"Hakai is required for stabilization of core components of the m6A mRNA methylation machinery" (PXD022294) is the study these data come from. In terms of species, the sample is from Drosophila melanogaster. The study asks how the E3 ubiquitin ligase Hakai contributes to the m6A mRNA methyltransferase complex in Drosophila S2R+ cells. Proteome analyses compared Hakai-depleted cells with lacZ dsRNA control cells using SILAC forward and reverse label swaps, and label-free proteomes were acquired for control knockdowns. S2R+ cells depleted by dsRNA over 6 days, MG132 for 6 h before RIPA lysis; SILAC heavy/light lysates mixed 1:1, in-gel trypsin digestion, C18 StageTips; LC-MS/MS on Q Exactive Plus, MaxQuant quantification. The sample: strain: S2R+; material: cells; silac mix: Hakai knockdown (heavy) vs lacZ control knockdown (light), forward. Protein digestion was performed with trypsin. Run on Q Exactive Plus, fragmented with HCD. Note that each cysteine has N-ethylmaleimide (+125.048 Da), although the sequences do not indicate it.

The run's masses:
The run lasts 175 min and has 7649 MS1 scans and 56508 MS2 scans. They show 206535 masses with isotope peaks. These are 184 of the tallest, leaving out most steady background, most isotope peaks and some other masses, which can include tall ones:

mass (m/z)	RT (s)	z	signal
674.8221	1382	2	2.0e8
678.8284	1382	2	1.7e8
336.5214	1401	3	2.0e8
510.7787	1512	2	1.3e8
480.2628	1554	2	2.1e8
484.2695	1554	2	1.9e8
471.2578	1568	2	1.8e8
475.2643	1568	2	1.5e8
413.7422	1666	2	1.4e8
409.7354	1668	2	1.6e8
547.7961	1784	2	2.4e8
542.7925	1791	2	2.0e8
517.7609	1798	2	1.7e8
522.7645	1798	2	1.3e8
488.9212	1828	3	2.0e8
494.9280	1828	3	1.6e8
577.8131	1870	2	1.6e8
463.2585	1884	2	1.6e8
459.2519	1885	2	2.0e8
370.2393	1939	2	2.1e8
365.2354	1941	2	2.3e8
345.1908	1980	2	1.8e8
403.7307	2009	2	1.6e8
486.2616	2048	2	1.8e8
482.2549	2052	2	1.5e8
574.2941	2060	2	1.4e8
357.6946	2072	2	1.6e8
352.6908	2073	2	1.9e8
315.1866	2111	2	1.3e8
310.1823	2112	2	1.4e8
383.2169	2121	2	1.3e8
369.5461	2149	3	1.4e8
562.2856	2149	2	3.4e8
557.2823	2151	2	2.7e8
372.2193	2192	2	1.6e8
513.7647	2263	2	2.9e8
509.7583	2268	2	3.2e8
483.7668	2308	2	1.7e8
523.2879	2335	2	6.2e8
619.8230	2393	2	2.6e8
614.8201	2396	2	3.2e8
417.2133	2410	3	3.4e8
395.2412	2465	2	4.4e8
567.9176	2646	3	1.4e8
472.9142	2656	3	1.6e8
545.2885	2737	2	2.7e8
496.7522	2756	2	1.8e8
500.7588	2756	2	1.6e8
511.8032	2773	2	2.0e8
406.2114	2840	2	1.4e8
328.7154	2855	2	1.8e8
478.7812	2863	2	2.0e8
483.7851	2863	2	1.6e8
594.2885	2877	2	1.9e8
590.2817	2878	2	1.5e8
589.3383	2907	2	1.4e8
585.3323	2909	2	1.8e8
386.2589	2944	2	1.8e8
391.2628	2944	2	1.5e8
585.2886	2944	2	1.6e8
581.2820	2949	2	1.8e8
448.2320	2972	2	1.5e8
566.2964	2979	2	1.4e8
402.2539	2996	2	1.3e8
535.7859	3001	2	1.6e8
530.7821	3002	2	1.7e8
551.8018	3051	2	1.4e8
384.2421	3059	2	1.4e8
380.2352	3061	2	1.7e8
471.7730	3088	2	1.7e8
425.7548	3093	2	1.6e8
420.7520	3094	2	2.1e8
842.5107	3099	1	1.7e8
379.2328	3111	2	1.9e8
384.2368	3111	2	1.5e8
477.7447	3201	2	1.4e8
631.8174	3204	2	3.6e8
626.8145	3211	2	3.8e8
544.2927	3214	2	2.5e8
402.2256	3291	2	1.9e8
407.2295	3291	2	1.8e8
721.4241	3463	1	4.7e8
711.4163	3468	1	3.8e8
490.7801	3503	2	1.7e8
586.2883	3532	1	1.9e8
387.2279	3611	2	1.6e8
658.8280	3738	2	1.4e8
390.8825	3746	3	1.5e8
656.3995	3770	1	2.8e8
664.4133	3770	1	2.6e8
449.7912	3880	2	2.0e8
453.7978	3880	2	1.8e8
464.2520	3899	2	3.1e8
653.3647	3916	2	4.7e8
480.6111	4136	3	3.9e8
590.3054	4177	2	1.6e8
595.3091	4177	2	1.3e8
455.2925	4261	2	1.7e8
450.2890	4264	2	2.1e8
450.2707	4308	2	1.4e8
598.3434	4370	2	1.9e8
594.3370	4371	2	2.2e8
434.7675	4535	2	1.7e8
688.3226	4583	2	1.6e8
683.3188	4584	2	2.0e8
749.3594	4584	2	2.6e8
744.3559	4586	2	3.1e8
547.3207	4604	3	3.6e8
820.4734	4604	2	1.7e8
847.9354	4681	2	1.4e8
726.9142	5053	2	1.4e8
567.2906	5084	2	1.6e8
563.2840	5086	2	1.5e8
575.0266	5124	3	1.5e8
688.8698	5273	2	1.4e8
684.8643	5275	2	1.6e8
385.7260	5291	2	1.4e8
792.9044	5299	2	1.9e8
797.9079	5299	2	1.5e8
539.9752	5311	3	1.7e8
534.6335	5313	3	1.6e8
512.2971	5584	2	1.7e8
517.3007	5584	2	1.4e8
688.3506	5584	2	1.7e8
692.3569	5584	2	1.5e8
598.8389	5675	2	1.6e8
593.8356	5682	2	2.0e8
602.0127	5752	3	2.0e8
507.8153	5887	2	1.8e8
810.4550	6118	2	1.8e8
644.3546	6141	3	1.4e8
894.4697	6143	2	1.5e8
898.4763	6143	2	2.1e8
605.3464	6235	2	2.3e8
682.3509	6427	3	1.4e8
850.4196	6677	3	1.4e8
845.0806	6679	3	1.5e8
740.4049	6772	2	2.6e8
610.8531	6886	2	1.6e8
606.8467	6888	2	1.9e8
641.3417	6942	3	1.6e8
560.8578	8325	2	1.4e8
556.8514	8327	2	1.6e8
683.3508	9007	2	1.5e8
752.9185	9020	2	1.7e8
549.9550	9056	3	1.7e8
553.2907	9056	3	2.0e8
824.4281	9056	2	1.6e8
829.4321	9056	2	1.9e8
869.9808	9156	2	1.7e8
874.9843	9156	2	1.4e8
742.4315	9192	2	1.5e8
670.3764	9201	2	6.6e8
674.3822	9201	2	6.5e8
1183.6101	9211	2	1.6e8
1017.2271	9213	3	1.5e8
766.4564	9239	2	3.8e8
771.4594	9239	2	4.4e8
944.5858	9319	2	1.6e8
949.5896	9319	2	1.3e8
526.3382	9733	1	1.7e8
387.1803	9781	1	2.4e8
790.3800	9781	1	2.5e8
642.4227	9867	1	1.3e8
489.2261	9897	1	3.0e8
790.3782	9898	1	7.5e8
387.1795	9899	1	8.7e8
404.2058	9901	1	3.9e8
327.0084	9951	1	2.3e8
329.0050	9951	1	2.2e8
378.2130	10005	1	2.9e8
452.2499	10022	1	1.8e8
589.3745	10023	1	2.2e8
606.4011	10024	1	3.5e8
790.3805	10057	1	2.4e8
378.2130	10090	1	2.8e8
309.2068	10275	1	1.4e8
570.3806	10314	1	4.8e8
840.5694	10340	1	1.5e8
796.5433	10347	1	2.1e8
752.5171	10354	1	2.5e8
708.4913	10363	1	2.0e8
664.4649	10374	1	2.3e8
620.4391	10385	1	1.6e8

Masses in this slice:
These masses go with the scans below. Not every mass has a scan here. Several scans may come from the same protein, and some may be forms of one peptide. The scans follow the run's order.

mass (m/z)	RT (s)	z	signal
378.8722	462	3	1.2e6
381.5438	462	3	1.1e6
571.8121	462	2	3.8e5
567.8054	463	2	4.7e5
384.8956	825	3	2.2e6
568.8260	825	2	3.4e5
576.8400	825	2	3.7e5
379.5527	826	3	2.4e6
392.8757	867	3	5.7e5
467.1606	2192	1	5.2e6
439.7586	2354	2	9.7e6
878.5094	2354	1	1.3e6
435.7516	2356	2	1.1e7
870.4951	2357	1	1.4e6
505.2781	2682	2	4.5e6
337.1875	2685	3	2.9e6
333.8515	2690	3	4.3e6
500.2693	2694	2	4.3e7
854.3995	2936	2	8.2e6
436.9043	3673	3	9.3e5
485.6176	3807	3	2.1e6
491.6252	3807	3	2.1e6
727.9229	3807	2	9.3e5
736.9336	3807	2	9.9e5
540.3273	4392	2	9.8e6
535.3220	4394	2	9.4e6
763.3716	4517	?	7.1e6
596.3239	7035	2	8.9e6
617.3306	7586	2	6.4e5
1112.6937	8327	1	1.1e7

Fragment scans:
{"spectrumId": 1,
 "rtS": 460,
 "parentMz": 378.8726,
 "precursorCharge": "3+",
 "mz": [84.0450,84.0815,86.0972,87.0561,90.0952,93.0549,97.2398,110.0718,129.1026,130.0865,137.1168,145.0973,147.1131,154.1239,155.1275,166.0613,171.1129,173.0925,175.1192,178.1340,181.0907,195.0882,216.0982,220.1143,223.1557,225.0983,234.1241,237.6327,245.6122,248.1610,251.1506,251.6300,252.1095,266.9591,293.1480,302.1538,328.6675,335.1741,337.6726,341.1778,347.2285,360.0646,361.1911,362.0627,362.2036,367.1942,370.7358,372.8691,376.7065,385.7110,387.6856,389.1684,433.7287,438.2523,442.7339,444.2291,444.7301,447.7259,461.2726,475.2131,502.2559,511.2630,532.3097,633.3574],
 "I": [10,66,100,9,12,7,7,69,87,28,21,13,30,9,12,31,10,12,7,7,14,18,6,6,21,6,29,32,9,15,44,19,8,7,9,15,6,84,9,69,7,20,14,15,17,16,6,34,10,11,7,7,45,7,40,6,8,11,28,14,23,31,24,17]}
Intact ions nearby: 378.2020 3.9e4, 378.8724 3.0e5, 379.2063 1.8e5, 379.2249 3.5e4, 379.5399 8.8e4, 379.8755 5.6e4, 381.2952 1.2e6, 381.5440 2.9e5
First choice: LHGGHTAVNTK [0.99]
Peak labels:
* 84.0815 = immonium K-NH3
* 86.0972 = immonium L/I
* 87.0561 = immonium N
* 110.0718 = immonium H
* 129.1026 = y1-H2O
* 130.0865 = y1-NH3
* 147.1131 = y1
* 171.1129 = internal-AV
* 173.0925 = y3-NH3^2+
* 195.0882 = internal-HG
* 216.0982 = internal-NT
* 223.1557 = a2
* 248.1610 = y2
* 251.1506 = b2
* 251.6300 = b5^2+
* 252.1095 = internal-HGG
* 293.1480 = b6-H2O^2+
* 302.1538 = b6^2+
* 328.6675 = b7-H2O^2+
* 337.6726 = b7^2+
* 341.1778 = y10^3+
* 362.2036 = y3
* 372.8691 = p-H2O^3+
* 376.7065 = y7-H2O^2+
* 385.7110 = y7^2+
* 389.1684 = internal-HGGH
* 433.7287 = y9-H2O^2+
* 442.7339 = y9^2+
* 444.2291 = b9^2+
* 461.2726 = y4
* 502.2559 = b5
* 511.2630 = y10^2+
* 532.3097 = y5
* 633.3574 = y6

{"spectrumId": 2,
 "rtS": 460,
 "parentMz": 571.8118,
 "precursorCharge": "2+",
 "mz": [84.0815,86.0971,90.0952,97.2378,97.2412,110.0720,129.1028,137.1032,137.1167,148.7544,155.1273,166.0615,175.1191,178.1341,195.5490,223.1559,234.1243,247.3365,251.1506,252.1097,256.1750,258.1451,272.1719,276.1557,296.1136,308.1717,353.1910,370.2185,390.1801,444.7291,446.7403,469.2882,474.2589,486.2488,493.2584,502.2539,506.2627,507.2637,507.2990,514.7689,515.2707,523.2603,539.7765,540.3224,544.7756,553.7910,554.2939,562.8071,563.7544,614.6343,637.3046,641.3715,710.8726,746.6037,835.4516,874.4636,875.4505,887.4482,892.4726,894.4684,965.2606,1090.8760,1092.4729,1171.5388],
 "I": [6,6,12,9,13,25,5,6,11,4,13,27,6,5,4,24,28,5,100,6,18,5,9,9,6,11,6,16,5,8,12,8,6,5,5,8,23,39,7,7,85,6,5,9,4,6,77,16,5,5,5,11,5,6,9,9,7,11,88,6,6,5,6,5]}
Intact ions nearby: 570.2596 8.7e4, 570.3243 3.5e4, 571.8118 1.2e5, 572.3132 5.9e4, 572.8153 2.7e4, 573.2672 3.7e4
Relative to scan 1, the neutral mass is about 8.01 Da heavier. Shared peaks include scan 1's b2 and b5. Shifted by that mass: that scan's y1 to 155.1273, y2 to 256.1750, y3 to 370.2185, y4 to 469.2882, y5 to 540.3224.
First choice: LHGGHTAVNTK(+8.01) [0.99]
Peak labels:
* 86.0971 = immonium L/I
* 110.0720 = immonium H
* 137.1167 = y1-H2O
* 155.1273 = y1
* 223.1559 = a2
* 251.1506 = b2
* 252.1097 = internal-HGG
* 256.1750 = y2
* 308.1717 = b3
* 353.1910 = y3-NH3
* 370.2185 = y3
* 446.7403 = y9^2+
* 469.2882 = y4
* 474.2589 = a5
* 502.2539 = b5
* 506.2627 = y10-H2O^2+
* 515.2707 = y10^2+
* 540.3224 = y5
* 562.8071 = p-H2O^2+
* 641.3715 = y6
* 835.4516 = y8
* 874.4636 = y9-H2O
* 875.4505 = y9-NH3
* 887.4482 = b9
* 892.4726 = y9

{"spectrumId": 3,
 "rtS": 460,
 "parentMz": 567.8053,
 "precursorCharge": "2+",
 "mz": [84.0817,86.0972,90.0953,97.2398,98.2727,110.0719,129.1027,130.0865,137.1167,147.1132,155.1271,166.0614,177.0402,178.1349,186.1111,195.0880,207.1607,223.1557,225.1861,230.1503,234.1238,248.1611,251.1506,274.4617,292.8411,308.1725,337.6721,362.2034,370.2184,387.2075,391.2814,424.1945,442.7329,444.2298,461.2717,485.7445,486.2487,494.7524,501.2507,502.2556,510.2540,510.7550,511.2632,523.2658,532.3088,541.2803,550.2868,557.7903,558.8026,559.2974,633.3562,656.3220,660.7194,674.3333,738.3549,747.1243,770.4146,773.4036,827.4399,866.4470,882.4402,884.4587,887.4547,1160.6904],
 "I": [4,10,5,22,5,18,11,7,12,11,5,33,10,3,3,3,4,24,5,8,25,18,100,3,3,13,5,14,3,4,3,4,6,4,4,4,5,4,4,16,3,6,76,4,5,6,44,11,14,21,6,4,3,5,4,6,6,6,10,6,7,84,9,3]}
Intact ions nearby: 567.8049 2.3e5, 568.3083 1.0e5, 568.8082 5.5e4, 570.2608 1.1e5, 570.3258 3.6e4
The same neutral mass as scan 1, at another charge and at about the same time. Shared peaks include scan 1's y1, y2, y3, y4, y5, y6, y9^2+ and y10^2+.
First choice: LHGGHTAVNTK [0.99]
Peak labels:
* 84.0817 = immonium K-NH3
* 86.0972 = immonium L/I
* 110.0719 = immonium H
* 129.1027 = y1-H2O
* 130.0865 = y1-NH3
* 147.1132 = y1
* 195.0880 = internal-HG
* 223.1557 = a2
* 230.1503 = y2-H2O
* 248.1611 = y2
* 251.1506 = b2
* 308.1725 = b3
* 337.6721 = b7^2+
* 362.2034 = y3
* 387.2075 = b8^2+
* 442.7329 = y9^2+
* 444.2298 = b9^2+
* 461.2717 = y4
* 485.7445 = b10-H2O^2+
* 494.7524 = b10^2+
* 502.2556 = b5
* 511.2632 = y10^2+
* 532.3088 = y5
* 558.8026 = p-H2O^2+
* 559.2974 = p-NH3^2+
* 633.3562 = y6
* 656.3220 = b7-H2O
* 674.3333 = b7
* 770.4146 = y7
* 773.4036 = b8
* 827.4399 = y8
* 866.4470 = y9-H2O
* 884.4587 = y9
* 887.4547 = b9

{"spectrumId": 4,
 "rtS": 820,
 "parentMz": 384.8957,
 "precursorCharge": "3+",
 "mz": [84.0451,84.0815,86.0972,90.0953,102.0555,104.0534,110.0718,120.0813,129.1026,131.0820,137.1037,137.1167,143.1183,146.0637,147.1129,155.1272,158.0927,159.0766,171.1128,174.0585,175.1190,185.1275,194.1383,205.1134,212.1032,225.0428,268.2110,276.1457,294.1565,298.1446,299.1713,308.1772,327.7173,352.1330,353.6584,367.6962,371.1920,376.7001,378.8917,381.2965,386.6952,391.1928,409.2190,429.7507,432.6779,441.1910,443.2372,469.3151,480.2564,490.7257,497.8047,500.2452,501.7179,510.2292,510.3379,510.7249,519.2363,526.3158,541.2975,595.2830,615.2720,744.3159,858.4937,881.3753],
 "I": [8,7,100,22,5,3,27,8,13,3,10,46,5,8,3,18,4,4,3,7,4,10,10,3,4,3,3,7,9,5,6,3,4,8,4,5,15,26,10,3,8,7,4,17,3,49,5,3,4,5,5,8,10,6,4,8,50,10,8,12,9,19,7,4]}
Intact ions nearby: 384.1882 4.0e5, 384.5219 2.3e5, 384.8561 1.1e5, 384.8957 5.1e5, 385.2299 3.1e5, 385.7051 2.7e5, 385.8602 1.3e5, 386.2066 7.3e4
First choice: TGK(+8.01)PNHELLK(+8.01) [0.90]
Peak labels:
* 84.0451 = immonium E-H2O
* 86.0972 = immonium L/I
* 102.0555 = immonium E
* 110.0718 = immonium H
* 131.0820 = a2
* 137.1167 = y1-H2O
* 155.1272 = y1
* 159.0766 = b2
* 268.2110 = y2
* 378.8917 = p-H2O^3+
* 381.2965 = y3
* 386.6952 = b7^2+
* 429.7507 = y7^2+
* 443.2372 = b8^2+
* 497.8047 = y8^2+
* 510.3379 = y4
* 526.3158 = y9^2+
* 858.4937 = y7

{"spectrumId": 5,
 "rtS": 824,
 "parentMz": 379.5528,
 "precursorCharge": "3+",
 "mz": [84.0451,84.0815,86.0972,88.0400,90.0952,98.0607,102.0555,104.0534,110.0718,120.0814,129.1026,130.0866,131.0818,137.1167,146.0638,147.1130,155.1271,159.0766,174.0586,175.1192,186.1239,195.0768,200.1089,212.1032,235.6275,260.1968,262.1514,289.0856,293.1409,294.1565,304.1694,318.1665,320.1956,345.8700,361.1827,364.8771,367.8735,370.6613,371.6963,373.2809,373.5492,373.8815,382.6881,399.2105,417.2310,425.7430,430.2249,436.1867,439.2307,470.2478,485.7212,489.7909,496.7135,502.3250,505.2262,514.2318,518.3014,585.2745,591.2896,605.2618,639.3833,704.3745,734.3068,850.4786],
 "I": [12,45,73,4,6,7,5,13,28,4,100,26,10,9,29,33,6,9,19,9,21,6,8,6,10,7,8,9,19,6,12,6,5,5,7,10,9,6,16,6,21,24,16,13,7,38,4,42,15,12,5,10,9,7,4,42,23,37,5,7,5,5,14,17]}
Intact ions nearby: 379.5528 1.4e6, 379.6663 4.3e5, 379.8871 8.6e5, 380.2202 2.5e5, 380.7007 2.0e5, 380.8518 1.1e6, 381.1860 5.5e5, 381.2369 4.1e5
Against scan 4, the neutral mass is about 16.03 Da lighter. The peaks in common include scan 4's b2. Moved by the same mass, divided by the ion's charge: that scan's y8^2+ to 489.7909, y9^2+ to 518.3014.
First choice: TGKPNHELLK [0.99]
Peak labels:
* 84.0451 = immonium E-H2O
* 84.0815 = immonium K-NH3
* 86.0972 = immonium L/I
* 102.0555 = immonium E
* 110.0718 = immonium H
* 129.1026 = y1-H2O
* 130.0866 = y1-NH3
* 131.0818 = a2
* 147.1130 = y1
* 159.0766 = b2
* 260.1968 = y2
* 318.1665 = b6^2+
* 320.1956 = y5^2+
* 345.8700 = y9^3+
* 373.2809 = y3
* 373.5492 = p-H2O^3+
* 373.8815 = p-NH3^3+
* 382.6881 = b7^2+
* 417.2310 = y7-NH3^2+
* 425.7430 = y7^2+
* 430.2249 = b8-H2O^2+
* 439.2307 = b8^2+
* 489.7909 = y8^2+
* 502.3250 = y4
* 518.3014 = y9^2+
* 591.2896 = internal-PNHEL
* 639.3833 = y5
* 704.3745 = internal-PNHELL
* 850.4786 = y7

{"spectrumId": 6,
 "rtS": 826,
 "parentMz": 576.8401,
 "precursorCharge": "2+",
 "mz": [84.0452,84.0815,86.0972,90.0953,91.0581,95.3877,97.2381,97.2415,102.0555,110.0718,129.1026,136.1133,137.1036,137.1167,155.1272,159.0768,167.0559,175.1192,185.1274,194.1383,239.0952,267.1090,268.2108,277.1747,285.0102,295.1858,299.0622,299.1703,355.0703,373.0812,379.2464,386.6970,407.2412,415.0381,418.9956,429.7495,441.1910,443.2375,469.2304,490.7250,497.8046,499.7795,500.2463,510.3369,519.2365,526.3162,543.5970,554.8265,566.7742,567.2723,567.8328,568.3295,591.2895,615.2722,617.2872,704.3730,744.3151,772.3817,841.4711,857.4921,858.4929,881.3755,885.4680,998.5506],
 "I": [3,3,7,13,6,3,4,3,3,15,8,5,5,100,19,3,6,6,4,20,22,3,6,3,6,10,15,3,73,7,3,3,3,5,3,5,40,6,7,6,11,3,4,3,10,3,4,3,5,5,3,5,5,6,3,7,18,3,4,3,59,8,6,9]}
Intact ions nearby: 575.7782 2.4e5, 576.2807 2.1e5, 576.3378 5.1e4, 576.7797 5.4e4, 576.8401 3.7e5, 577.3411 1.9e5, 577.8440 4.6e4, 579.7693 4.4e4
Same neutral mass as scan 4, at another charge and at about the same time. The peaks in common include that scan's b8^2+, y1, y2, y4, y7, y7^2+, y8^2+ and y9^2+.
First choice: TGK(+8.01)PNHELLK(+8.01) [0.99]
Peak labels:
* 84.0452 = immonium E-H2O
* 86.0972 = immonium L/I
* 102.0555 = immonium E
* 110.0718 = immonium H
* 137.1167 = y1-H2O
* 155.1272 = y1
* 159.0768 = b2
* 268.2108 = y2
* 277.1747 = b3-H2O
* 295.1858 = b3
* 386.6970 = b7^2+
* 429.7495 = y7^2+
* 443.2375 = b8^2+
* 497.8046 = y8^2+
* 499.7795 = b9^2+
* 510.3369 = y4
* 526.3162 = y9^2+
* 567.8328 = p-H2O^2+
* 568.3295 = p-NH3^2+
* 591.2895 = internal-PNHEL
* 704.3730 = internal-PNHELL
* 772.3817 = b7
* 841.4711 = y7-NH3
* 858.4929 = y7
* 885.4680 = b8
* 998.5506 = b9

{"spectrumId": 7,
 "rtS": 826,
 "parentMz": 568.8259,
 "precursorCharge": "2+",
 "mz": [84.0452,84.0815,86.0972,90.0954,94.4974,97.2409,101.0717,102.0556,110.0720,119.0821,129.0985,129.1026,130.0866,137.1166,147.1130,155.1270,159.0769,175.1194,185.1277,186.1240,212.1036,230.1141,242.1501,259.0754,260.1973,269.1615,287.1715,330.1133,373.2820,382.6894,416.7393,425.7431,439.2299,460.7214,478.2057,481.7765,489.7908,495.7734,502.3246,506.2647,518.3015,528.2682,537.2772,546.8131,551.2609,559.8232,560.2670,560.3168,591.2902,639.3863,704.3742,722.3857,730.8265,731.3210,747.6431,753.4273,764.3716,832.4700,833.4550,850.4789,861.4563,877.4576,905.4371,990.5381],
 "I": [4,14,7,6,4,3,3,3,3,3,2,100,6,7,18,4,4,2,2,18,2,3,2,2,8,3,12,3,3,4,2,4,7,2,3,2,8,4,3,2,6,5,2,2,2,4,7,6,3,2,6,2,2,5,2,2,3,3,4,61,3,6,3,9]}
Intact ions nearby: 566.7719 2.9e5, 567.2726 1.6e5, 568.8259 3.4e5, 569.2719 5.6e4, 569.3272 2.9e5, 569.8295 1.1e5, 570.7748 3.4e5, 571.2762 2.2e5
Same neutral mass as scan 5, in a different charge state and at about the same time. Recurring here: that scan's y2, y3, y4, y5, y7, y7^2+, y8^2+ and y9^2+.
First choice: TGKPNHELLK [0.99]
Peak labels:
* 84.0452 = immonium E-H2O
* 84.0815 = immonium K-NH3
* 86.0972 = immonium L/I
* 102.0556 = immonium E
* 110.0720 = immonium H
* 129.1026 = y1-H2O
* 130.0866 = y1-NH3
* 147.1130 = y1
* 159.0769 = b2
* 186.1240 = internal-GK
* 212.1036 = internal-PN
* 260.1973 = y2
* 269.1615 = b3-H2O
* 287.1715 = b3
* 373.2820 = y3
* 382.6894 = b7^2+
* 416.7393 = y7-H2O^2+
* 425.7431 = y7^2+
* 439.2299 = b8^2+
* 478.2057 = internal-PNHE
* 489.7908 = y8^2+
* 495.7734 = b9^2+
* 502.3246 = y4
* 518.3015 = y9^2+
* 559.8232 = p-H2O^2+
* 560.3168 = p-NH3^2+
* 591.2902 = internal-PNHEL
* 639.3863 = y5
* 704.3742 = internal-PNHELL
* 753.4273 = y6
* 764.3716 = b7
* 832.4700 = y7-H2O
* 833.4550 = y7-NH3
* 850.4789 = y7
* 877.4576 = b8
* 990.5381 = b9

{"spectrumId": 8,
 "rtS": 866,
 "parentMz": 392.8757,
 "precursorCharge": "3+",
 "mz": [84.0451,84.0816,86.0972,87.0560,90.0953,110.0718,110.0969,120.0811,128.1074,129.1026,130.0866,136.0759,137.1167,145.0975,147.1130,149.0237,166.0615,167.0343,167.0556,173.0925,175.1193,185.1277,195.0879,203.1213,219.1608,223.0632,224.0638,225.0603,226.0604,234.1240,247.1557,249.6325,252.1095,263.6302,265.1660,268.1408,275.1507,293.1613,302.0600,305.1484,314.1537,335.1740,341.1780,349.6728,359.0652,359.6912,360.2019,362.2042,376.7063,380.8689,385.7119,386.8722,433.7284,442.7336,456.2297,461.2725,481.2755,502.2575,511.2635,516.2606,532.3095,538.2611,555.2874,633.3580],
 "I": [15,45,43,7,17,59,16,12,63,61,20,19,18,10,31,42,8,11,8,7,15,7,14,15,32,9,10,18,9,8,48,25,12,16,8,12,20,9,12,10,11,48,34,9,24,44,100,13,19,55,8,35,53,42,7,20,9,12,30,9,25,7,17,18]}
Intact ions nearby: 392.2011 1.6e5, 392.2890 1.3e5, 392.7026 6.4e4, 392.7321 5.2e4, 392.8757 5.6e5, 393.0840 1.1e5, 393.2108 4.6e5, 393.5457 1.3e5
Against scan 3, the neutral mass is about 42.01 Da heavier. Shared peaks include scan 3's y1, y3, y4, y5, y6, y9^2+ and y10^2+. Shifted by that mass: that scan's b2 to 293.1613.
First choice: (+42.01)-LHGGHTAVNTK [0.85] or something unlisted [0.15]
Peak labels:
* 84.0816 = immonium K-NH3
* 86.0972 = immonium L/I
* 87.0560 = immonium N
* 110.0718 = immonium H
* 128.1074 = a1
* 129.1026 = y1-H2O
* 130.0866 = y1-NH3
* 147.1130 = y1
* 173.0925 = y3-NH3^2+
* 252.1095 = internal-HGG
* 263.6302 = b5-H2O^2+
* 265.1660 = a2
* 275.1507 = b2-H2O
* 293.1613 = b2
* 314.1537 = b6-H2O^2+
* 341.1780 = y10^3+
* 349.6728 = b7-H2O^2+
* 362.2042 = y3
* 376.7063 = y7-H2O^2+
* 385.7119 = y7^2+
* 386.8722 = p-H2O^3+
* 433.7284 = y9-H2O^2+
* 442.7336 = y9^2+
* 456.2297 = b9-H2O^2+
* 461.2725 = y4
* 502.2575 = y10-H2O^2+
* 511.2635 = y10^2+
* 532.3095 = y5
* 633.3580 = y6

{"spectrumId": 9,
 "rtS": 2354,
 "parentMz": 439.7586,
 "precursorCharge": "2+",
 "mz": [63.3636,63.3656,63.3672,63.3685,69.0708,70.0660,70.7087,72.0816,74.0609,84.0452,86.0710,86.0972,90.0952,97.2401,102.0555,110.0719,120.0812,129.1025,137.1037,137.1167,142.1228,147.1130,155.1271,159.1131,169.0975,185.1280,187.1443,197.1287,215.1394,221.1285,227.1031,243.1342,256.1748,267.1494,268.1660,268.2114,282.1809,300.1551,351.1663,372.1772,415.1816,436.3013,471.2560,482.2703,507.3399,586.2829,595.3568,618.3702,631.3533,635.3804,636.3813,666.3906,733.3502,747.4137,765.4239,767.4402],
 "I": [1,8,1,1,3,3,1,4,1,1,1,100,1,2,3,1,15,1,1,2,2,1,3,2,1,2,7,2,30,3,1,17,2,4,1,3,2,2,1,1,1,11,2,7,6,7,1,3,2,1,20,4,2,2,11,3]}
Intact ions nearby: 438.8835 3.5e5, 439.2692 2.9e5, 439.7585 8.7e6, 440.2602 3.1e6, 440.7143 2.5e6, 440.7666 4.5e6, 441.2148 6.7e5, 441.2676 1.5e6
First choice: IEEAPALK(+8.01) [0.99]
Peak labels:
* 70.0660 = immonium P
* 84.0452 = immonium E-H2O
* 86.0972 = immonium L/I
* 102.0555 = immonium E
* 137.1167 = y1-H2O
* 155.1271 = y1
* 169.0975 = internal-AP
* 185.1280 = internal-AL
* 215.1394 = a2
* 243.1342 = b2
* 268.2114 = y2
* 282.1809 = internal-PAL
* 372.1772 = b3
* 436.3013 = y4
* 507.3399 = y5
* 618.3702 = y6-H2O
* 636.3813 = y6
* 747.4137 = y7-H2O
* 765.4239 = y7

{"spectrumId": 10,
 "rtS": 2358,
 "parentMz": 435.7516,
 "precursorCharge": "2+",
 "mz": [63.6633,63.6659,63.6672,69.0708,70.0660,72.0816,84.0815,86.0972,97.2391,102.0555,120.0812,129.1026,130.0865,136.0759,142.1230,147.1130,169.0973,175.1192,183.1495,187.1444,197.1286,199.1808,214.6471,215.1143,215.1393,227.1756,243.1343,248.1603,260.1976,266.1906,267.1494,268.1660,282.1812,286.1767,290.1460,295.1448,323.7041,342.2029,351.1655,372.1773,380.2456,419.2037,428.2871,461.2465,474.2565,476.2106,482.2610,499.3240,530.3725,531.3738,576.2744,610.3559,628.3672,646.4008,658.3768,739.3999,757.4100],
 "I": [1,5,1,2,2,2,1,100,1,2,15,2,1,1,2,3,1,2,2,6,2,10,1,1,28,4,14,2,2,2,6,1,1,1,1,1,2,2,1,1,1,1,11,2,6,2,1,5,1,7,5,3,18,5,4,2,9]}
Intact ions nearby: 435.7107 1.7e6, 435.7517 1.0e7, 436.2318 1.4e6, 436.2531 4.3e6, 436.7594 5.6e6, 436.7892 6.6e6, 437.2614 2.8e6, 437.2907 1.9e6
Relative to scan 9, the neutral mass is about 8.01 Da lighter. Shared peaks include that scan's b2 and b3. Moved by the same mass: scan 9's y1 to 147.1130, y2 to 260.1976, y4 to 428.2871, y5 to 499.3240, y6 to 628.3672.
First choice: IEEAPALK [0.99]
Peak labels:
* 70.0660 = immonium P
* 84.0815 = immonium K-NH3
* 86.0972 = immonium L/I
* 102.0555 = immonium E
* 129.1026 = y1-H2O
* 130.0865 = y1-NH3
* 147.1130 = y1
* 169.0973 = internal-AP
* 214.6471 = y4^2+
* 215.1393 = a2
* 243.1343 = b2
* 260.1976 = y2
* 282.1812 = internal-PAL
* 372.1773 = b3
* 428.2871 = y4
* 499.3240 = y5
* 610.3559 = y6-H2O
* 628.3672 = y6
* 739.3999 = y7-H2O
* 757.4100 = y7

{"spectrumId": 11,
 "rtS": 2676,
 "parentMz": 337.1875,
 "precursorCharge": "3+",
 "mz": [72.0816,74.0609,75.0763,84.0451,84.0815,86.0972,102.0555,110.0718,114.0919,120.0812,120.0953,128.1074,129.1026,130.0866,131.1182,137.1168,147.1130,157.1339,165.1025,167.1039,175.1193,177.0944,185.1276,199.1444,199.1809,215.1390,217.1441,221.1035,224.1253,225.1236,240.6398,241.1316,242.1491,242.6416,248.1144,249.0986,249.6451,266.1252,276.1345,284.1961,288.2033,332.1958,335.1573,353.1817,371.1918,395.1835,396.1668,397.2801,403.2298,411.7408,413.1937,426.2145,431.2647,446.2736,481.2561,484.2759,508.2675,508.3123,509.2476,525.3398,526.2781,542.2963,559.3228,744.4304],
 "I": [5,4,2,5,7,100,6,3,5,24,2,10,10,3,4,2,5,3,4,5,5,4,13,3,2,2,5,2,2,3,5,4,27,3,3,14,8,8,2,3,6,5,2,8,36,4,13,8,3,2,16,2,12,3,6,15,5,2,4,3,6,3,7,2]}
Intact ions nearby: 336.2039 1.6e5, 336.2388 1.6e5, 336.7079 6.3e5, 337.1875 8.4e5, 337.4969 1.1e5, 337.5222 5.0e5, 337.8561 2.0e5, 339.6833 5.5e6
First choice: QHFILEGR(+10.01) [0.90] or QHFLLEGR(+10.01) [0.05]
Peak labels for the first candidate:
* 84.0451 = immonium E-H2O
* 86.0972 = immonium L/I
* 102.0555 = immonium E
* 110.0718 = immonium H
* 120.0812 = immonium F
* 177.0944 = y3-H2O^2+
* 185.1276 = y1
* 225.1236 = y2-NH3
* 242.1491 = y2
* 242.6416 = y4^2+
* 248.1144 = b2-H2O
* 249.0986 = b2-NH3
* 266.1252 = b2
* 353.1817 = y3-H2O
* 371.1918 = y3
* 395.1835 = b3-H2O
* 396.1668 = b3-NH3
* 413.1937 = b3
* 484.2759 = y4
* 508.2675 = b4-H2O
* 509.2476 = b4-NH3
* 526.2781 = b4
* 744.4304 = y6

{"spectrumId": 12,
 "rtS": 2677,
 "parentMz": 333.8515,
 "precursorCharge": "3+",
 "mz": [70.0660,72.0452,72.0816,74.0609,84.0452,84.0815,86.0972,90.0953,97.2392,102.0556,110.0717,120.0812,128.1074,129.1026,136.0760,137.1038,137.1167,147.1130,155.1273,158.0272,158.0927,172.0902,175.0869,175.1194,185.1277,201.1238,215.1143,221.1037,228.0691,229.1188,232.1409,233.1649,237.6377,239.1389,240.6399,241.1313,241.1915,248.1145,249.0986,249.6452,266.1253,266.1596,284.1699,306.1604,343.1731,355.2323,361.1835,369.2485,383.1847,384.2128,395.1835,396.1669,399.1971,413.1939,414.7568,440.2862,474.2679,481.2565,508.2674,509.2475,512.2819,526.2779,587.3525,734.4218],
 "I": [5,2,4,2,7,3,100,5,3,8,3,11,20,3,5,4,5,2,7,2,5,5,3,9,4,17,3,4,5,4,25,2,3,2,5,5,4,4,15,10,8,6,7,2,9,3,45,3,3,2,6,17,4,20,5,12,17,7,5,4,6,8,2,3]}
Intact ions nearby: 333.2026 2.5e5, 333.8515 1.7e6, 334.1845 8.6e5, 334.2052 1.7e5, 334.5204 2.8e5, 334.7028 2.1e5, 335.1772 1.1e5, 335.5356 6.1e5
Compared with scan 11, this peptide measures about 10.01 Da lighter. Recurring here: scan 11's b2, b3 and b4. Moved by the same mass, divided by the ion's charge: scan 11's y1 to 175.1194, y2 to 232.1409, y3 to 361.1835, y4 to 474.2679, y4^2+ to 237.6377.
First choice: QHFILEGR [0.80] or QHFLLEGR [0.20]
Peak labels for the first candidate:
* 84.0452 = immonium E-H2O
* 86.0972 = immonium L/I
* 102.0556 = immonium E
* 110.0717 = immonium H
* 120.0812 = immonium F
* 158.0927 = y1-NH3
* 172.0902 = y3-H2O^2+
* 175.1194 = y1
* 215.1143 = y2-NH3
* 232.1409 = y2
* 237.6377 = y4^2+
* 248.1145 = b2-H2O
* 249.0986 = b2-NH3
* 266.1253 = b2
* 343.1731 = y3-H2O
* 361.1835 = y3
* 395.1835 = b3-H2O
* 396.1669 = b3-NH3
* 413.1939 = b3
* 474.2679 = y4
* 508.2674 = b4-H2O
* 509.2475 = b4-NH3
* 526.2779 = b4
* 587.3525 = y5
* 734.4218 = y6

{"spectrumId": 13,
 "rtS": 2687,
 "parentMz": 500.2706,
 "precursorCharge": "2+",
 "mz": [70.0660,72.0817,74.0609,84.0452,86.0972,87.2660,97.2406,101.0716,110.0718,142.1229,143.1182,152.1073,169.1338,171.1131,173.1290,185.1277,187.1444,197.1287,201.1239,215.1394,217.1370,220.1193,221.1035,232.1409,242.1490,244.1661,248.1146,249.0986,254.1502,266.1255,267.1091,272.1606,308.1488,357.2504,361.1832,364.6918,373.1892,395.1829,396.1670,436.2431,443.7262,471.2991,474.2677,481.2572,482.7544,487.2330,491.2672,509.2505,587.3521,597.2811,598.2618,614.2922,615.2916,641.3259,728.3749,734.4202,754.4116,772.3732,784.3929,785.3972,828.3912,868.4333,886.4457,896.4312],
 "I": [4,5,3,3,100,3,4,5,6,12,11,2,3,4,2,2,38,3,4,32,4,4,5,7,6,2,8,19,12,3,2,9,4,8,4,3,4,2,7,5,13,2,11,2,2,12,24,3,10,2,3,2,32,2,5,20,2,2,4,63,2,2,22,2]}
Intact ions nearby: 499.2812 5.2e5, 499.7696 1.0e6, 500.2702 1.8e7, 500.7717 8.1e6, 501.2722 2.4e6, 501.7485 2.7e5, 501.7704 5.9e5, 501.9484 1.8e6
Compared with scan 11, this peptide measures about 10.01 Da lighter. Recurring here: scan 11's b2. Shifted by that mass: scan 11's y2 to 232.1409, y3 to 361.1832, y4 to 474.2677, y6 to 734.4202.
First choice: QHFILEGR [0.70] or QHFLLEGR [0.15]
Peak labels for the first candidate:
* 84.0452 = immonium E-H2O
* 86.0972 = immonium L/I
* 101.0716 = a1
* 110.0718 = immonium H
* 232.1409 = y2
* 248.1146 = b2-H2O
* 249.0986 = b2-NH3
* 266.1255 = b2
* 361.1832 = y3
* 395.1829 = b3-H2O
* 396.1670 = b3-NH3
* 436.2431 = y7^2+
* 474.2677 = y4
* 491.2672 = p-H2O^2+
* 509.2505 = b4-NH3
* 587.3521 = y5
* 734.4202 = y6

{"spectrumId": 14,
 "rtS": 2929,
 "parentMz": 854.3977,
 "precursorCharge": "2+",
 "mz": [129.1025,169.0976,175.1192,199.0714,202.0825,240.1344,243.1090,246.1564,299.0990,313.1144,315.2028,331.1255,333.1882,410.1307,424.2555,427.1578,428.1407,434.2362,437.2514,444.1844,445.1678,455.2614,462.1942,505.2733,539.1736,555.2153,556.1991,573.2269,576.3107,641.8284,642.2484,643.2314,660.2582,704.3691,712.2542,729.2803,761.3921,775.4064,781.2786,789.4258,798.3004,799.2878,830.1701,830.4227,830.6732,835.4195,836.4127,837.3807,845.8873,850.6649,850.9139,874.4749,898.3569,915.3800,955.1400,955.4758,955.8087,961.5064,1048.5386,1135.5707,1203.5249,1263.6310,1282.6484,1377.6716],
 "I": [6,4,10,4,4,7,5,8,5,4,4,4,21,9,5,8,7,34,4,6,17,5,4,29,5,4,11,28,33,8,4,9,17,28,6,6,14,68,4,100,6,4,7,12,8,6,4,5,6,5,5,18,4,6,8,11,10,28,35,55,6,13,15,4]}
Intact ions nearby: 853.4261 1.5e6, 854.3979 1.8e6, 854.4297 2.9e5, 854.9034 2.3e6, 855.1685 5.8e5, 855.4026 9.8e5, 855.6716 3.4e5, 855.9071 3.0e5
First choice: (+42.01)-SSNNQSSSVAQAATSAR [0.99]
Peak labels:
* 175.1192 = y1
* 199.0714 = b2-H2O
* 202.0825 = internal-SN
* 243.1090 = internal-NQ
* 246.1564 = y2
* 313.1144 = b3-H2O
* 331.1255 = b3
* 333.1882 = y3
* 427.1578 = b4-H2O
* 428.1407 = b4-NH3
* 434.2362 = y4
* 444.1844 = internal-SNNQ
* 445.1678 = b4
* 505.2733 = y5
* 555.2153 = b5-H2O
* 556.1991 = b5-NH3
* 573.2269 = b5
* 576.3107 = y6
* 642.2484 = b6-H2O
* 643.2314 = b6-NH3
* 660.2582 = b6
* 704.3691 = y7
* 729.2803 = b7-H2O
* 775.4064 = y8
* 845.8873 = p-NH3^2+
* 874.4749 = y9
* 915.3800 = b9-H2O
* 961.5064 = y10
* 1048.5386 = y11
* 1135.5707 = y12
* 1203.5249 = b12
* 1263.6310 = y13
* 1377.6716 = y14

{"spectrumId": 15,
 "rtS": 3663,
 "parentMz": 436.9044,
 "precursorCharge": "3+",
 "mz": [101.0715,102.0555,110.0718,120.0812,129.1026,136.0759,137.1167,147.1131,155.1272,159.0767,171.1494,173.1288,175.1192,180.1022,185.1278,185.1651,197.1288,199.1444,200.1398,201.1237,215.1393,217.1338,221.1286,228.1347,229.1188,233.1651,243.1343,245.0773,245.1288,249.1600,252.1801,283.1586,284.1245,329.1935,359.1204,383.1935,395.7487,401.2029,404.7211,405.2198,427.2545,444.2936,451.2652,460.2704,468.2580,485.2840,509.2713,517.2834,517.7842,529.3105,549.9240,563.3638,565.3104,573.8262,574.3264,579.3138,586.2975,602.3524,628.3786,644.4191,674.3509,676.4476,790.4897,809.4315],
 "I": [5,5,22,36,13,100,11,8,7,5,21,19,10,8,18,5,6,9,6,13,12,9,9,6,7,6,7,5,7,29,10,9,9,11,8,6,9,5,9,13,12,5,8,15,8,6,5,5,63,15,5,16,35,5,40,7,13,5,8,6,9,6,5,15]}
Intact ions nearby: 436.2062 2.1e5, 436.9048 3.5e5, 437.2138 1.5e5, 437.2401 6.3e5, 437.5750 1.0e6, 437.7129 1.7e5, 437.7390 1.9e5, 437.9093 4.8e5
First choice: VVDSVPFPPSHK [0.90]
Peak labels:
* 110.0718 = immonium H
* 120.0812 = immonium F
* 129.1026 = y1-H2O
* 147.1131 = y1
* 171.1494 = a2
* 199.1444 = b2
* 283.1586 = y5^2+
* 383.1935 = b4-H2O
* 401.2029 = b4
* 405.2198 = y7^2+
* 468.2580 = y4
* 565.3104 = y5
* 579.3138 = b6-H2O
* 809.4315 = y7

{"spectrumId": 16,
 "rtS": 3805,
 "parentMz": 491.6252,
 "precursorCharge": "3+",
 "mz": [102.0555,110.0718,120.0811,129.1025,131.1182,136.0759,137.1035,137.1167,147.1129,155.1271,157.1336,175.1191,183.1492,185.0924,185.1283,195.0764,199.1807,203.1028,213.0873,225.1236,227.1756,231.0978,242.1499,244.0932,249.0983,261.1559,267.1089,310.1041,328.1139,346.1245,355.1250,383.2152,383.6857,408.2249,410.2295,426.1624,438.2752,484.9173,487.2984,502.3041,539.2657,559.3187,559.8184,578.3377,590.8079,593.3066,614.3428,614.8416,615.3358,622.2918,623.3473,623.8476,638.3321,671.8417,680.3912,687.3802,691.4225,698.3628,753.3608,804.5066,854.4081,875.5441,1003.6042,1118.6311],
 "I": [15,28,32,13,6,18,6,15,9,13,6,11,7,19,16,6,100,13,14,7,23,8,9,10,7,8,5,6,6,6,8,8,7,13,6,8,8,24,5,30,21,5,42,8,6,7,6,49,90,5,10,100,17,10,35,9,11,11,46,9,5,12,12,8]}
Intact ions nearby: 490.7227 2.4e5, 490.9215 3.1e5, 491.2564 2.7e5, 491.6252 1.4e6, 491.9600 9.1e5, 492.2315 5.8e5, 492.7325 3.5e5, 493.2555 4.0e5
First choice: IIQDGAALLR(+10.01)QEK(+8.01) [0.99]
Peak labels:
* 102.0555 = immonium E
* 137.1167 = y1-H2O
* 155.1271 = y1
* 157.1336 = internal-AL-CO
* 185.1283 = internal-AL
* 199.1807 = a2
* 227.1756 = b2
* 242.1499 = internal-IQ
* 244.0932 = internal-QD
* 438.2752 = y7^2+
* 502.3041 = y9^2+
* 559.8184 = y10^2+
* 578.3377 = y4
* 614.8416 = y11-H2O^2+
* 615.3358 = y11-NH3^2+
* 623.8476 = y11^2+
* 680.3912 = y12^2+
* 691.4225 = y5
* 804.5066 = y6
* 875.5441 = y7
* 1003.6042 = y9
* 1118.6311 = y10

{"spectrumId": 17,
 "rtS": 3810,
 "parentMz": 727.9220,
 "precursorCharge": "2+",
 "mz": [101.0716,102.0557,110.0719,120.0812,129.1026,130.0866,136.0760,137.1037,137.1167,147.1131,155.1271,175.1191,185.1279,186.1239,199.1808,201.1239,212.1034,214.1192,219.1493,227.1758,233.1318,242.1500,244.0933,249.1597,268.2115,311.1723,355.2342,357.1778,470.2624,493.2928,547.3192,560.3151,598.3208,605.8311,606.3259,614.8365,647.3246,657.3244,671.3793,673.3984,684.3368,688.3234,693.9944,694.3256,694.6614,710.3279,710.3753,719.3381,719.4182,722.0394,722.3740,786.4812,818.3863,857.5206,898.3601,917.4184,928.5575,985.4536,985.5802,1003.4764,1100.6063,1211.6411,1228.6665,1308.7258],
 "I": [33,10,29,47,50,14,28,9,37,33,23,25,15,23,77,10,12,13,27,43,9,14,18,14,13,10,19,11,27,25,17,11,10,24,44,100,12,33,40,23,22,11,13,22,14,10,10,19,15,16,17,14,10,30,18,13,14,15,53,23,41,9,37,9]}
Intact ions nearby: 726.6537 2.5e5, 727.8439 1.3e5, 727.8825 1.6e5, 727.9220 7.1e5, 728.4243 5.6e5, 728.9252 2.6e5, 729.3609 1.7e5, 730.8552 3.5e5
Compared with scan 16, the neutral mass is about 18.02 Da lighter. Recurring here: that scan's b2. Moved by the same mass: that scan's y4 to 560.3151, y5 to 673.3984, y6 to 786.4812, y7 to 857.5206, y9 to 985.5802.
First choice: IIQDGAALLRQEK [0.99]
Peak labels:
* 101.0716 = immonium Q
* 102.0557 = immonium E
* 129.1026 = y1-H2O
* 130.0866 = y1-NH3
* 147.1131 = y1
* 185.1279 = internal-AL
* 199.1808 = a2
* 227.1758 = b2
* 242.1500 = internal-IQ
* 244.0933 = internal-QD
* 355.2342 = b3
* 357.1778 = internal-IQD
* 470.2624 = b4
* 493.2928 = y9^2+
* 560.3151 = y4
* 598.3208 = b6
* 605.8311 = y11-H2O^2+
* 606.3259 = y11-NH3^2+
* 614.8365 = y11^2+
* 671.3793 = y12^2+
* 673.3984 = y5
* 786.4812 = y6
* 857.5206 = y7
* 928.5575 = y8
* 985.5802 = y9
* 1100.6063 = y10
* 1211.6411 = y11-NH3
* 1228.6665 = y11
* 1308.7258 = b12

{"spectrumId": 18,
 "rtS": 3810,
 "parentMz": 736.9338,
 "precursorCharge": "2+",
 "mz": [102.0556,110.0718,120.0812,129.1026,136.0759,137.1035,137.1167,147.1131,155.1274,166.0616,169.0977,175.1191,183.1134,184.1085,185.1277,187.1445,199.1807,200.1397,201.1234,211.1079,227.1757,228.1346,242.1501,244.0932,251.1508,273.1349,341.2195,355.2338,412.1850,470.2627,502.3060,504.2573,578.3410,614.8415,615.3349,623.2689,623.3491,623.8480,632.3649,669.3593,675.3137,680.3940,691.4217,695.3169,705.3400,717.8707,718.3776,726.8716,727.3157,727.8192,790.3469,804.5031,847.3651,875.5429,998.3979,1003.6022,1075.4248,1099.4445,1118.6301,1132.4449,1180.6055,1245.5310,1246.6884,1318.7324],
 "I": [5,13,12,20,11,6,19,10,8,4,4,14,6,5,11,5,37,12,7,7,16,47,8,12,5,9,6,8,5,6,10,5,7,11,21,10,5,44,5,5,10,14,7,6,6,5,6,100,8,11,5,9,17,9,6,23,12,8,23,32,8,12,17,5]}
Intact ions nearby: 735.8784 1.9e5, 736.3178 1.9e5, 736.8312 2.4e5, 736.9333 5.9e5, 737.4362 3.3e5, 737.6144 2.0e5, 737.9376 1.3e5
The same neutral mass as scan 16, in a different charge state and at about the same time. Recurring here: that scan's y5, y6, y7, y9, y9^2+, y10, y11^2+ and y12^2+.
First choice: IIQDGAALLR(+10.01)QEK(+8.01) [0.99]
Peak labels:
* 102.0556 = immonium E
* 137.1167 = y1-H2O
* 155.1274 = y1
* 199.1807 = a2
* 227.1757 = b2
* 244.0932 = internal-DGA
* 355.2338 = b3
* 470.2627 = b4
* 502.3060 = y9^2+
* 578.3410 = y4
* 614.8415 = y11-H2O^2+
* 615.3349 = y11-NH3^2+
* 623.8480 = y11^2+
* 669.3593 = b7
* 680.3940 = y12^2+
* 691.4217 = y5
* 804.5031 = y6
* 875.5429 = y7
* 1003.6022 = y9
* 1118.6301 = y10
* 1246.6884 = y11
* 1318.7324 = b12

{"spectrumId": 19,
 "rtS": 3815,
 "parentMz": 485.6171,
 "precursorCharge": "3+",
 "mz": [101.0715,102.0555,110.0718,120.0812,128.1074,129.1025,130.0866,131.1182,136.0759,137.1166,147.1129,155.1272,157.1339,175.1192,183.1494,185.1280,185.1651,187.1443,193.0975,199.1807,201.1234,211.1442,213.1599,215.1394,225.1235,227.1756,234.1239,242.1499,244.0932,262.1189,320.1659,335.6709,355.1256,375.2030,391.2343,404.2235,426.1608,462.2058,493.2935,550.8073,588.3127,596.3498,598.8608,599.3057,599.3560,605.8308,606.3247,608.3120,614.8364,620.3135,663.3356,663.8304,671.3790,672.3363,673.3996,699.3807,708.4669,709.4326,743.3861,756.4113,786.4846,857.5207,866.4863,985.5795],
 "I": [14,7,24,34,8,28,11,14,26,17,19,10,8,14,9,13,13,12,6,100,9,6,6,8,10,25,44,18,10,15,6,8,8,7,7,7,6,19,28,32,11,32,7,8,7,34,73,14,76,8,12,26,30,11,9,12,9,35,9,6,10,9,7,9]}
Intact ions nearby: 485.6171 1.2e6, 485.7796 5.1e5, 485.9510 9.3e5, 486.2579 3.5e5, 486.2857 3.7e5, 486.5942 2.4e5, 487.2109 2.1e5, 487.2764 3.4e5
The same neutral mass as scan 17, at another charge and at about the same time. Shared peaks include scan 17's y1, y5, y6, y7, y9, y9^2+, y11^2+ and y12^2+.
First choice: IIQDGAALLRQEK [0.99]
Peak labels:
* 101.0715 = immonium Q
* 102.0555 = immonium E
* 129.1025 = y1-H2O
* 130.0866 = y1-NH3
* 147.1129 = y1
* 157.1339 = internal-AL-CO
* 185.1280 = internal-AL
* 199.1807 = a2
* 227.1756 = b2
* 242.1499 = internal-IQ
* 244.0932 = internal-QD
* 493.2935 = y9^2+
* 550.8073 = y10^2+
* 605.8308 = y11-H2O^2+
* 606.3247 = y11-NH3^2+
* 614.8364 = y11^2+
* 671.3790 = y12^2+
* 673.3996 = y5
* 786.4846 = y6
* 857.5207 = y7
* 985.5795 = y9

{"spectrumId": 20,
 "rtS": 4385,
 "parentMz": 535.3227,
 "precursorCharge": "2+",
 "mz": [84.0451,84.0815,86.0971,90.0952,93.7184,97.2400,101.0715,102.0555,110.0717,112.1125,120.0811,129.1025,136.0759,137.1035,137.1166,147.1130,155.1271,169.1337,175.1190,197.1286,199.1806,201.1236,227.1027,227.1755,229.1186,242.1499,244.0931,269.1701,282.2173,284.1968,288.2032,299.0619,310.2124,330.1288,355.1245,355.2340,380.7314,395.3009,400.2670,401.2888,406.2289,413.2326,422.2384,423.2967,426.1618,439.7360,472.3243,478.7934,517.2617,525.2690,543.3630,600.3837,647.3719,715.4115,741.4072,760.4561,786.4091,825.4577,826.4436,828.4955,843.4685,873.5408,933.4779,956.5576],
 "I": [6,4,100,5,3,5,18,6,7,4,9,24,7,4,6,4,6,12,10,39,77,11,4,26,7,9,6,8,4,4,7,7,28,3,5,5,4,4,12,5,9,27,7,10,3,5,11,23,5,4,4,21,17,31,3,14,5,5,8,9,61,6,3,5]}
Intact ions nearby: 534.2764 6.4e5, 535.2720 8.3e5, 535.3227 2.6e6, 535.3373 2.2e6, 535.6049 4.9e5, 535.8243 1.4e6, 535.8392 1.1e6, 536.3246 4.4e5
Compared with scan 17, the neutral mass is about 385.20 Da lighter. The peaks in common include that scan's b2 and b3. Moved by the same mass: scan 17's y4 to 175.1190 (y1 here), y5 to 288.2032 (y2 here), y6 to 401.2888 (y3 here), y7 to 472.3243 (y4 here), y8 to 543.3630 (y5 here).
First choice: IIQDGAALLR [0.99]
Peak labels:
* 84.0451 = immonium Q-NH3
* 86.0971 = immonium L/I
* 101.0715 = immonium Q
* 175.1190 = y1
* 199.1806 = a2
* 227.1755 = b2
* 242.1499 = internal-IQ
* 244.0931 = internal-QD
* 288.2032 = y2
* 355.2340 = b3
* 401.2888 = y3
* 413.2326 = y8-H2O^2+
* 422.2384 = y8^2+
* 472.3243 = y4
* 543.3630 = y5
* 600.3837 = y6
* 715.4115 = y7
* 825.4577 = y8-H2O
* 826.4436 = y8-NH3
* 843.4685 = y8
* 956.5576 = y9

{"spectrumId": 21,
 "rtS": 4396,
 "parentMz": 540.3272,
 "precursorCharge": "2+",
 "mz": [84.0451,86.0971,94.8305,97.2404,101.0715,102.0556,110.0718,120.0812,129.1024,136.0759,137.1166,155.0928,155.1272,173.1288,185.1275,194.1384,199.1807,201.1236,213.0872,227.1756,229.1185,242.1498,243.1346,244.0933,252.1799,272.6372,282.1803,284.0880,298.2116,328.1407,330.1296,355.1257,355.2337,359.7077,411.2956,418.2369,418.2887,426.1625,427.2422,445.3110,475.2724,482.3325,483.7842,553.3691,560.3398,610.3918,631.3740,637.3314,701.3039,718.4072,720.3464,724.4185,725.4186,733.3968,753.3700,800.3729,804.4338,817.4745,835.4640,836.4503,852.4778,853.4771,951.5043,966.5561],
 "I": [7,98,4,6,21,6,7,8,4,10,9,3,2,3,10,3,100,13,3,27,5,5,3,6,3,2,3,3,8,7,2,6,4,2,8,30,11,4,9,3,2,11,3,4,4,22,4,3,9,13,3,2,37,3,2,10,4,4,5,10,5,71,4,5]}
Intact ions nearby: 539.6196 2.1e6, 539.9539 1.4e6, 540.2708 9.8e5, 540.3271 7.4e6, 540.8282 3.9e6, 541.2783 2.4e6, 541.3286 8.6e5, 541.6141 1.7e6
Relative to scan 20, this peptide measures about 10.01 Da heavier. Shared peaks include that scan's b2 and b3. Shifted by that mass: that scan's y1 to 185.1275, y2 to 298.2116, y3 to 411.2956, y4 to 482.3325, y5 to 553.3691.
First choice: IIQDGAALLR(+10.01) [0.99]
Peak labels:
* 84.0451 = immonium Q-NH3
* 86.0971 = immonium L/I
* 101.0715 = immonium Q
* 185.1275 = y1
* 199.1807 = a2
* 227.1756 = b2
* 242.1498 = internal-IQ
* 244.0933 = internal-QD
* 298.2116 = y2
* 355.2337 = b3
* 411.2956 = y3
* 418.2369 = y8-H2O^2+
* 427.2422 = y8^2+
* 475.2724 = y9-NH3^2+
* 482.3325 = y4
* 483.7842 = y9^2+
* 553.3691 = y5
* 610.3918 = y6
* 725.4186 = y7
* 835.4640 = y8-H2O
* 836.4503 = y8-NH3
* 853.4771 = y8
* 966.5561 = y9

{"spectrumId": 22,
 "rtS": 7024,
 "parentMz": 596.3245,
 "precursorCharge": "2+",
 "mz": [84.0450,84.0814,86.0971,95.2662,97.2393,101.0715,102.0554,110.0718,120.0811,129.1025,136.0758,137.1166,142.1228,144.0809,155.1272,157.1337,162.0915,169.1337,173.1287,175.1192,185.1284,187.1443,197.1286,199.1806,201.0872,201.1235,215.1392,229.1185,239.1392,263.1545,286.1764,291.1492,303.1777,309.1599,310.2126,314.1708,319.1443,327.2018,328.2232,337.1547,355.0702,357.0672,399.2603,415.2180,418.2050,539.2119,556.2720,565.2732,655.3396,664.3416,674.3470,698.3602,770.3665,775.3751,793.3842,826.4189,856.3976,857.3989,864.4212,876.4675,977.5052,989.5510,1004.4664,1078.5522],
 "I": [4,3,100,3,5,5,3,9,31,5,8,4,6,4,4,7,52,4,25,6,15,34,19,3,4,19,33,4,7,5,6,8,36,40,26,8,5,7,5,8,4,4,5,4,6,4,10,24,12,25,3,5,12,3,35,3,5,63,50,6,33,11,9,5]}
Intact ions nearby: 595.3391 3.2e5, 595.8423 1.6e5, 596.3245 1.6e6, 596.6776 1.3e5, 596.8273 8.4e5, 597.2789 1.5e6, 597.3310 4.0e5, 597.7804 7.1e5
First choice: LTLAEVFDQR [0.99]
Peak labels:
* 84.0450 = immonium E-H2O
* 86.0971 = immonium L/I
* 101.0715 = immonium Q
* 102.0554 = immonium E
* 120.0811 = immonium F
* 157.1337 = internal-LA-CO
* 175.1192 = y1
* 185.1284 = internal-LA
* 187.1443 = a2
* 197.1286 = b2-H2O
* 201.0872 = internal-AE
* 201.1235 = internal-EV-CO
* 215.1392 = b2
* 229.1185 = internal-EV
* 286.1764 = internal-TLA
* 303.1777 = y2
* 310.2126 = b3-H2O
* 314.1708 = internal-LAE
* 328.2232 = b3
* 399.2603 = b4
* 415.2180 = internal-TLAE
* 418.2050 = y3
* 565.2732 = y4
* 664.3416 = y5
* 775.3751 = y6-H2O
* 793.3842 = y6
* 864.4212 = y7
* 977.5052 = y8
* 1078.5522 = y9

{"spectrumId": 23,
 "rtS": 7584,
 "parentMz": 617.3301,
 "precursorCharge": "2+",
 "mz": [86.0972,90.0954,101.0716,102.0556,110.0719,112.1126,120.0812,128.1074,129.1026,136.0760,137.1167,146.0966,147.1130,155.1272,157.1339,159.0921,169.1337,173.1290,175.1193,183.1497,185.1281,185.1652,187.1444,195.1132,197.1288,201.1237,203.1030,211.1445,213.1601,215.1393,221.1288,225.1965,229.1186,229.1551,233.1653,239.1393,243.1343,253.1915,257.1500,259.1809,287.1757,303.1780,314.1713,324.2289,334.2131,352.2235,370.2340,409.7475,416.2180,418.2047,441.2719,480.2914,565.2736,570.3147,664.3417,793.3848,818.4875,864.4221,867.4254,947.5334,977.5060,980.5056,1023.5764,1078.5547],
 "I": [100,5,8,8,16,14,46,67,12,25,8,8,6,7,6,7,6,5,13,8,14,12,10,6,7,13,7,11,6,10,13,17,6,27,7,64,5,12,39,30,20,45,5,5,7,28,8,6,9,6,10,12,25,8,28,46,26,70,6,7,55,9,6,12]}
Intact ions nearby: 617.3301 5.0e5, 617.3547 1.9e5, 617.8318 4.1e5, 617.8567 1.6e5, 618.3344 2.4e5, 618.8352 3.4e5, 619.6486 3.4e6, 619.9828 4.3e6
Relative to scan 22, the neutral mass is about 42.01 Da heavier. The peaks in common include scan 22's y2, y3, y4, y5, y6, y7, y8 and y9. Shifted by that mass: that scan's b2 to 257.1500, b3 to 370.2340, b4 to 441.2719.
First choice: (+42.01)-LTLAEVFDQR [0.85] or something unlisted [0.15]
Peak labels:
* 86.0972 = immonium L/I
* 101.0716 = immonium Q
* 102.0556 = immonium E
* 120.0812 = immonium F
* 128.1074 = a1
* 157.1339 = internal-LA-CO
* 175.1193 = y1
* 185.1281 = internal-LA
* 187.1444 = internal-TL-CO
* 197.1288 = internal-TL-H2O
* 201.1237 = internal-EV-CO
* 215.1393 = internal-TL
* 229.1186 = internal-EV
* 229.1551 = a2
* 239.1393 = b2-H2O
* 257.1500 = b2
* 303.1780 = y2
* 314.1713 = internal-LAE
* 352.2235 = b3-H2O
* 370.2340 = b3
* 418.2047 = y3
* 441.2719 = b4
* 565.2736 = y4
* 570.3147 = b5
* 664.3417 = y5
* 793.3848 = y6
* 864.4221 = y7
* 977.5060 = y8
* 1078.5547 = y9

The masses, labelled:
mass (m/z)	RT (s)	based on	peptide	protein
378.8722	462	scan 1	LHGGHTAVNTK	Pp2B-14D
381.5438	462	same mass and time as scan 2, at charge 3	LHGGHTAVNTK(+8.01)	Pp2B-14D
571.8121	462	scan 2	LHGGHTAVNTK(+8.01)	Pp2B-14D
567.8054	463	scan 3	LHGGHTAVNTK	Pp2B-14D
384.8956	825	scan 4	TGK(+8.01)PNHELLK(+8.01)	Pp2B-14D
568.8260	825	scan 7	TGKPNHELLK	Pp2B-14D
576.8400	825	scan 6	TGK(+8.01)PNHELLK(+8.01)	Pp2B-14D
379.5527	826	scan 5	TGKPNHELLK	Pp2B-14D
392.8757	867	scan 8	(+42.01)-LHGGHTAVNTK	Pp2B-14D
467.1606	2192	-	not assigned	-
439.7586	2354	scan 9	IEEAPALK(+8.01)	Pp2B-14D
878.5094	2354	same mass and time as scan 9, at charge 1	IEEAPALK(+8.01)	Pp2B-14D
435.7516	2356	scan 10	IEEAPALK	Pp2B-14D
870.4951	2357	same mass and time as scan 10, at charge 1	IEEAPALK	Pp2B-14D
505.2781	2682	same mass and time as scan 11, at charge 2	QHFILEGR(+10.01)	Pp2B-14D (or a close relative)
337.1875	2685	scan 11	QHFILEGR(+10.01)	Pp2B-14D (or a close relative)
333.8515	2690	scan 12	QHFILEGR (I or L uncertain)	Pp2B-14D (or a close relative)
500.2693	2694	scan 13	QHFILEGR (I or L uncertain)	Pp2B-14D (or a close relative)
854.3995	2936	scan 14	(+42.01)-SSNNQSSSVAQAATSAR	Pp2B-14D
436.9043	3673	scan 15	VVDSVPFPPSHK	Pp2B-14D
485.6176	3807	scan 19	IIQDGAALLRQEK	Pp2B-14D
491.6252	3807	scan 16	IIQDGAALLR(+10.01)QEK(+8.01)	Pp2B-14D
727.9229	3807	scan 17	IIQDGAALLRQEK	Pp2B-14D
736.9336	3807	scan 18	IIQDGAALLR(+10.01)QEK(+8.01)	Pp2B-14D
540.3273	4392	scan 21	IIQDGAALLR(+10.01)	Pp2B-14D
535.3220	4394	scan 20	IIQDGAALLR	Pp2B-14D
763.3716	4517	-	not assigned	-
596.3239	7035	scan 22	LTLAEVFDQR	Pp2B-14D
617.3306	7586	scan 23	(+42.01)-LTLAEVFDQR	Pp2B-14D
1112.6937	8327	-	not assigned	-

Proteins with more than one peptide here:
- Scans 1, 2, 3, 4, 5, 6, 7, 8, 9, 10, 11, 12, 13, 14, 15, 16, 17, 18, 19, 20, 21, 22 and 23: 9 peptides of Serine/threonine-protein phosphatase 2B catalytic subunit 2 (Pp2B-14D, Q27889). These scans cover residues 2-18, 69-79 and 82-142 of its 570 residues. 1 of the peptides could also come from a close relative.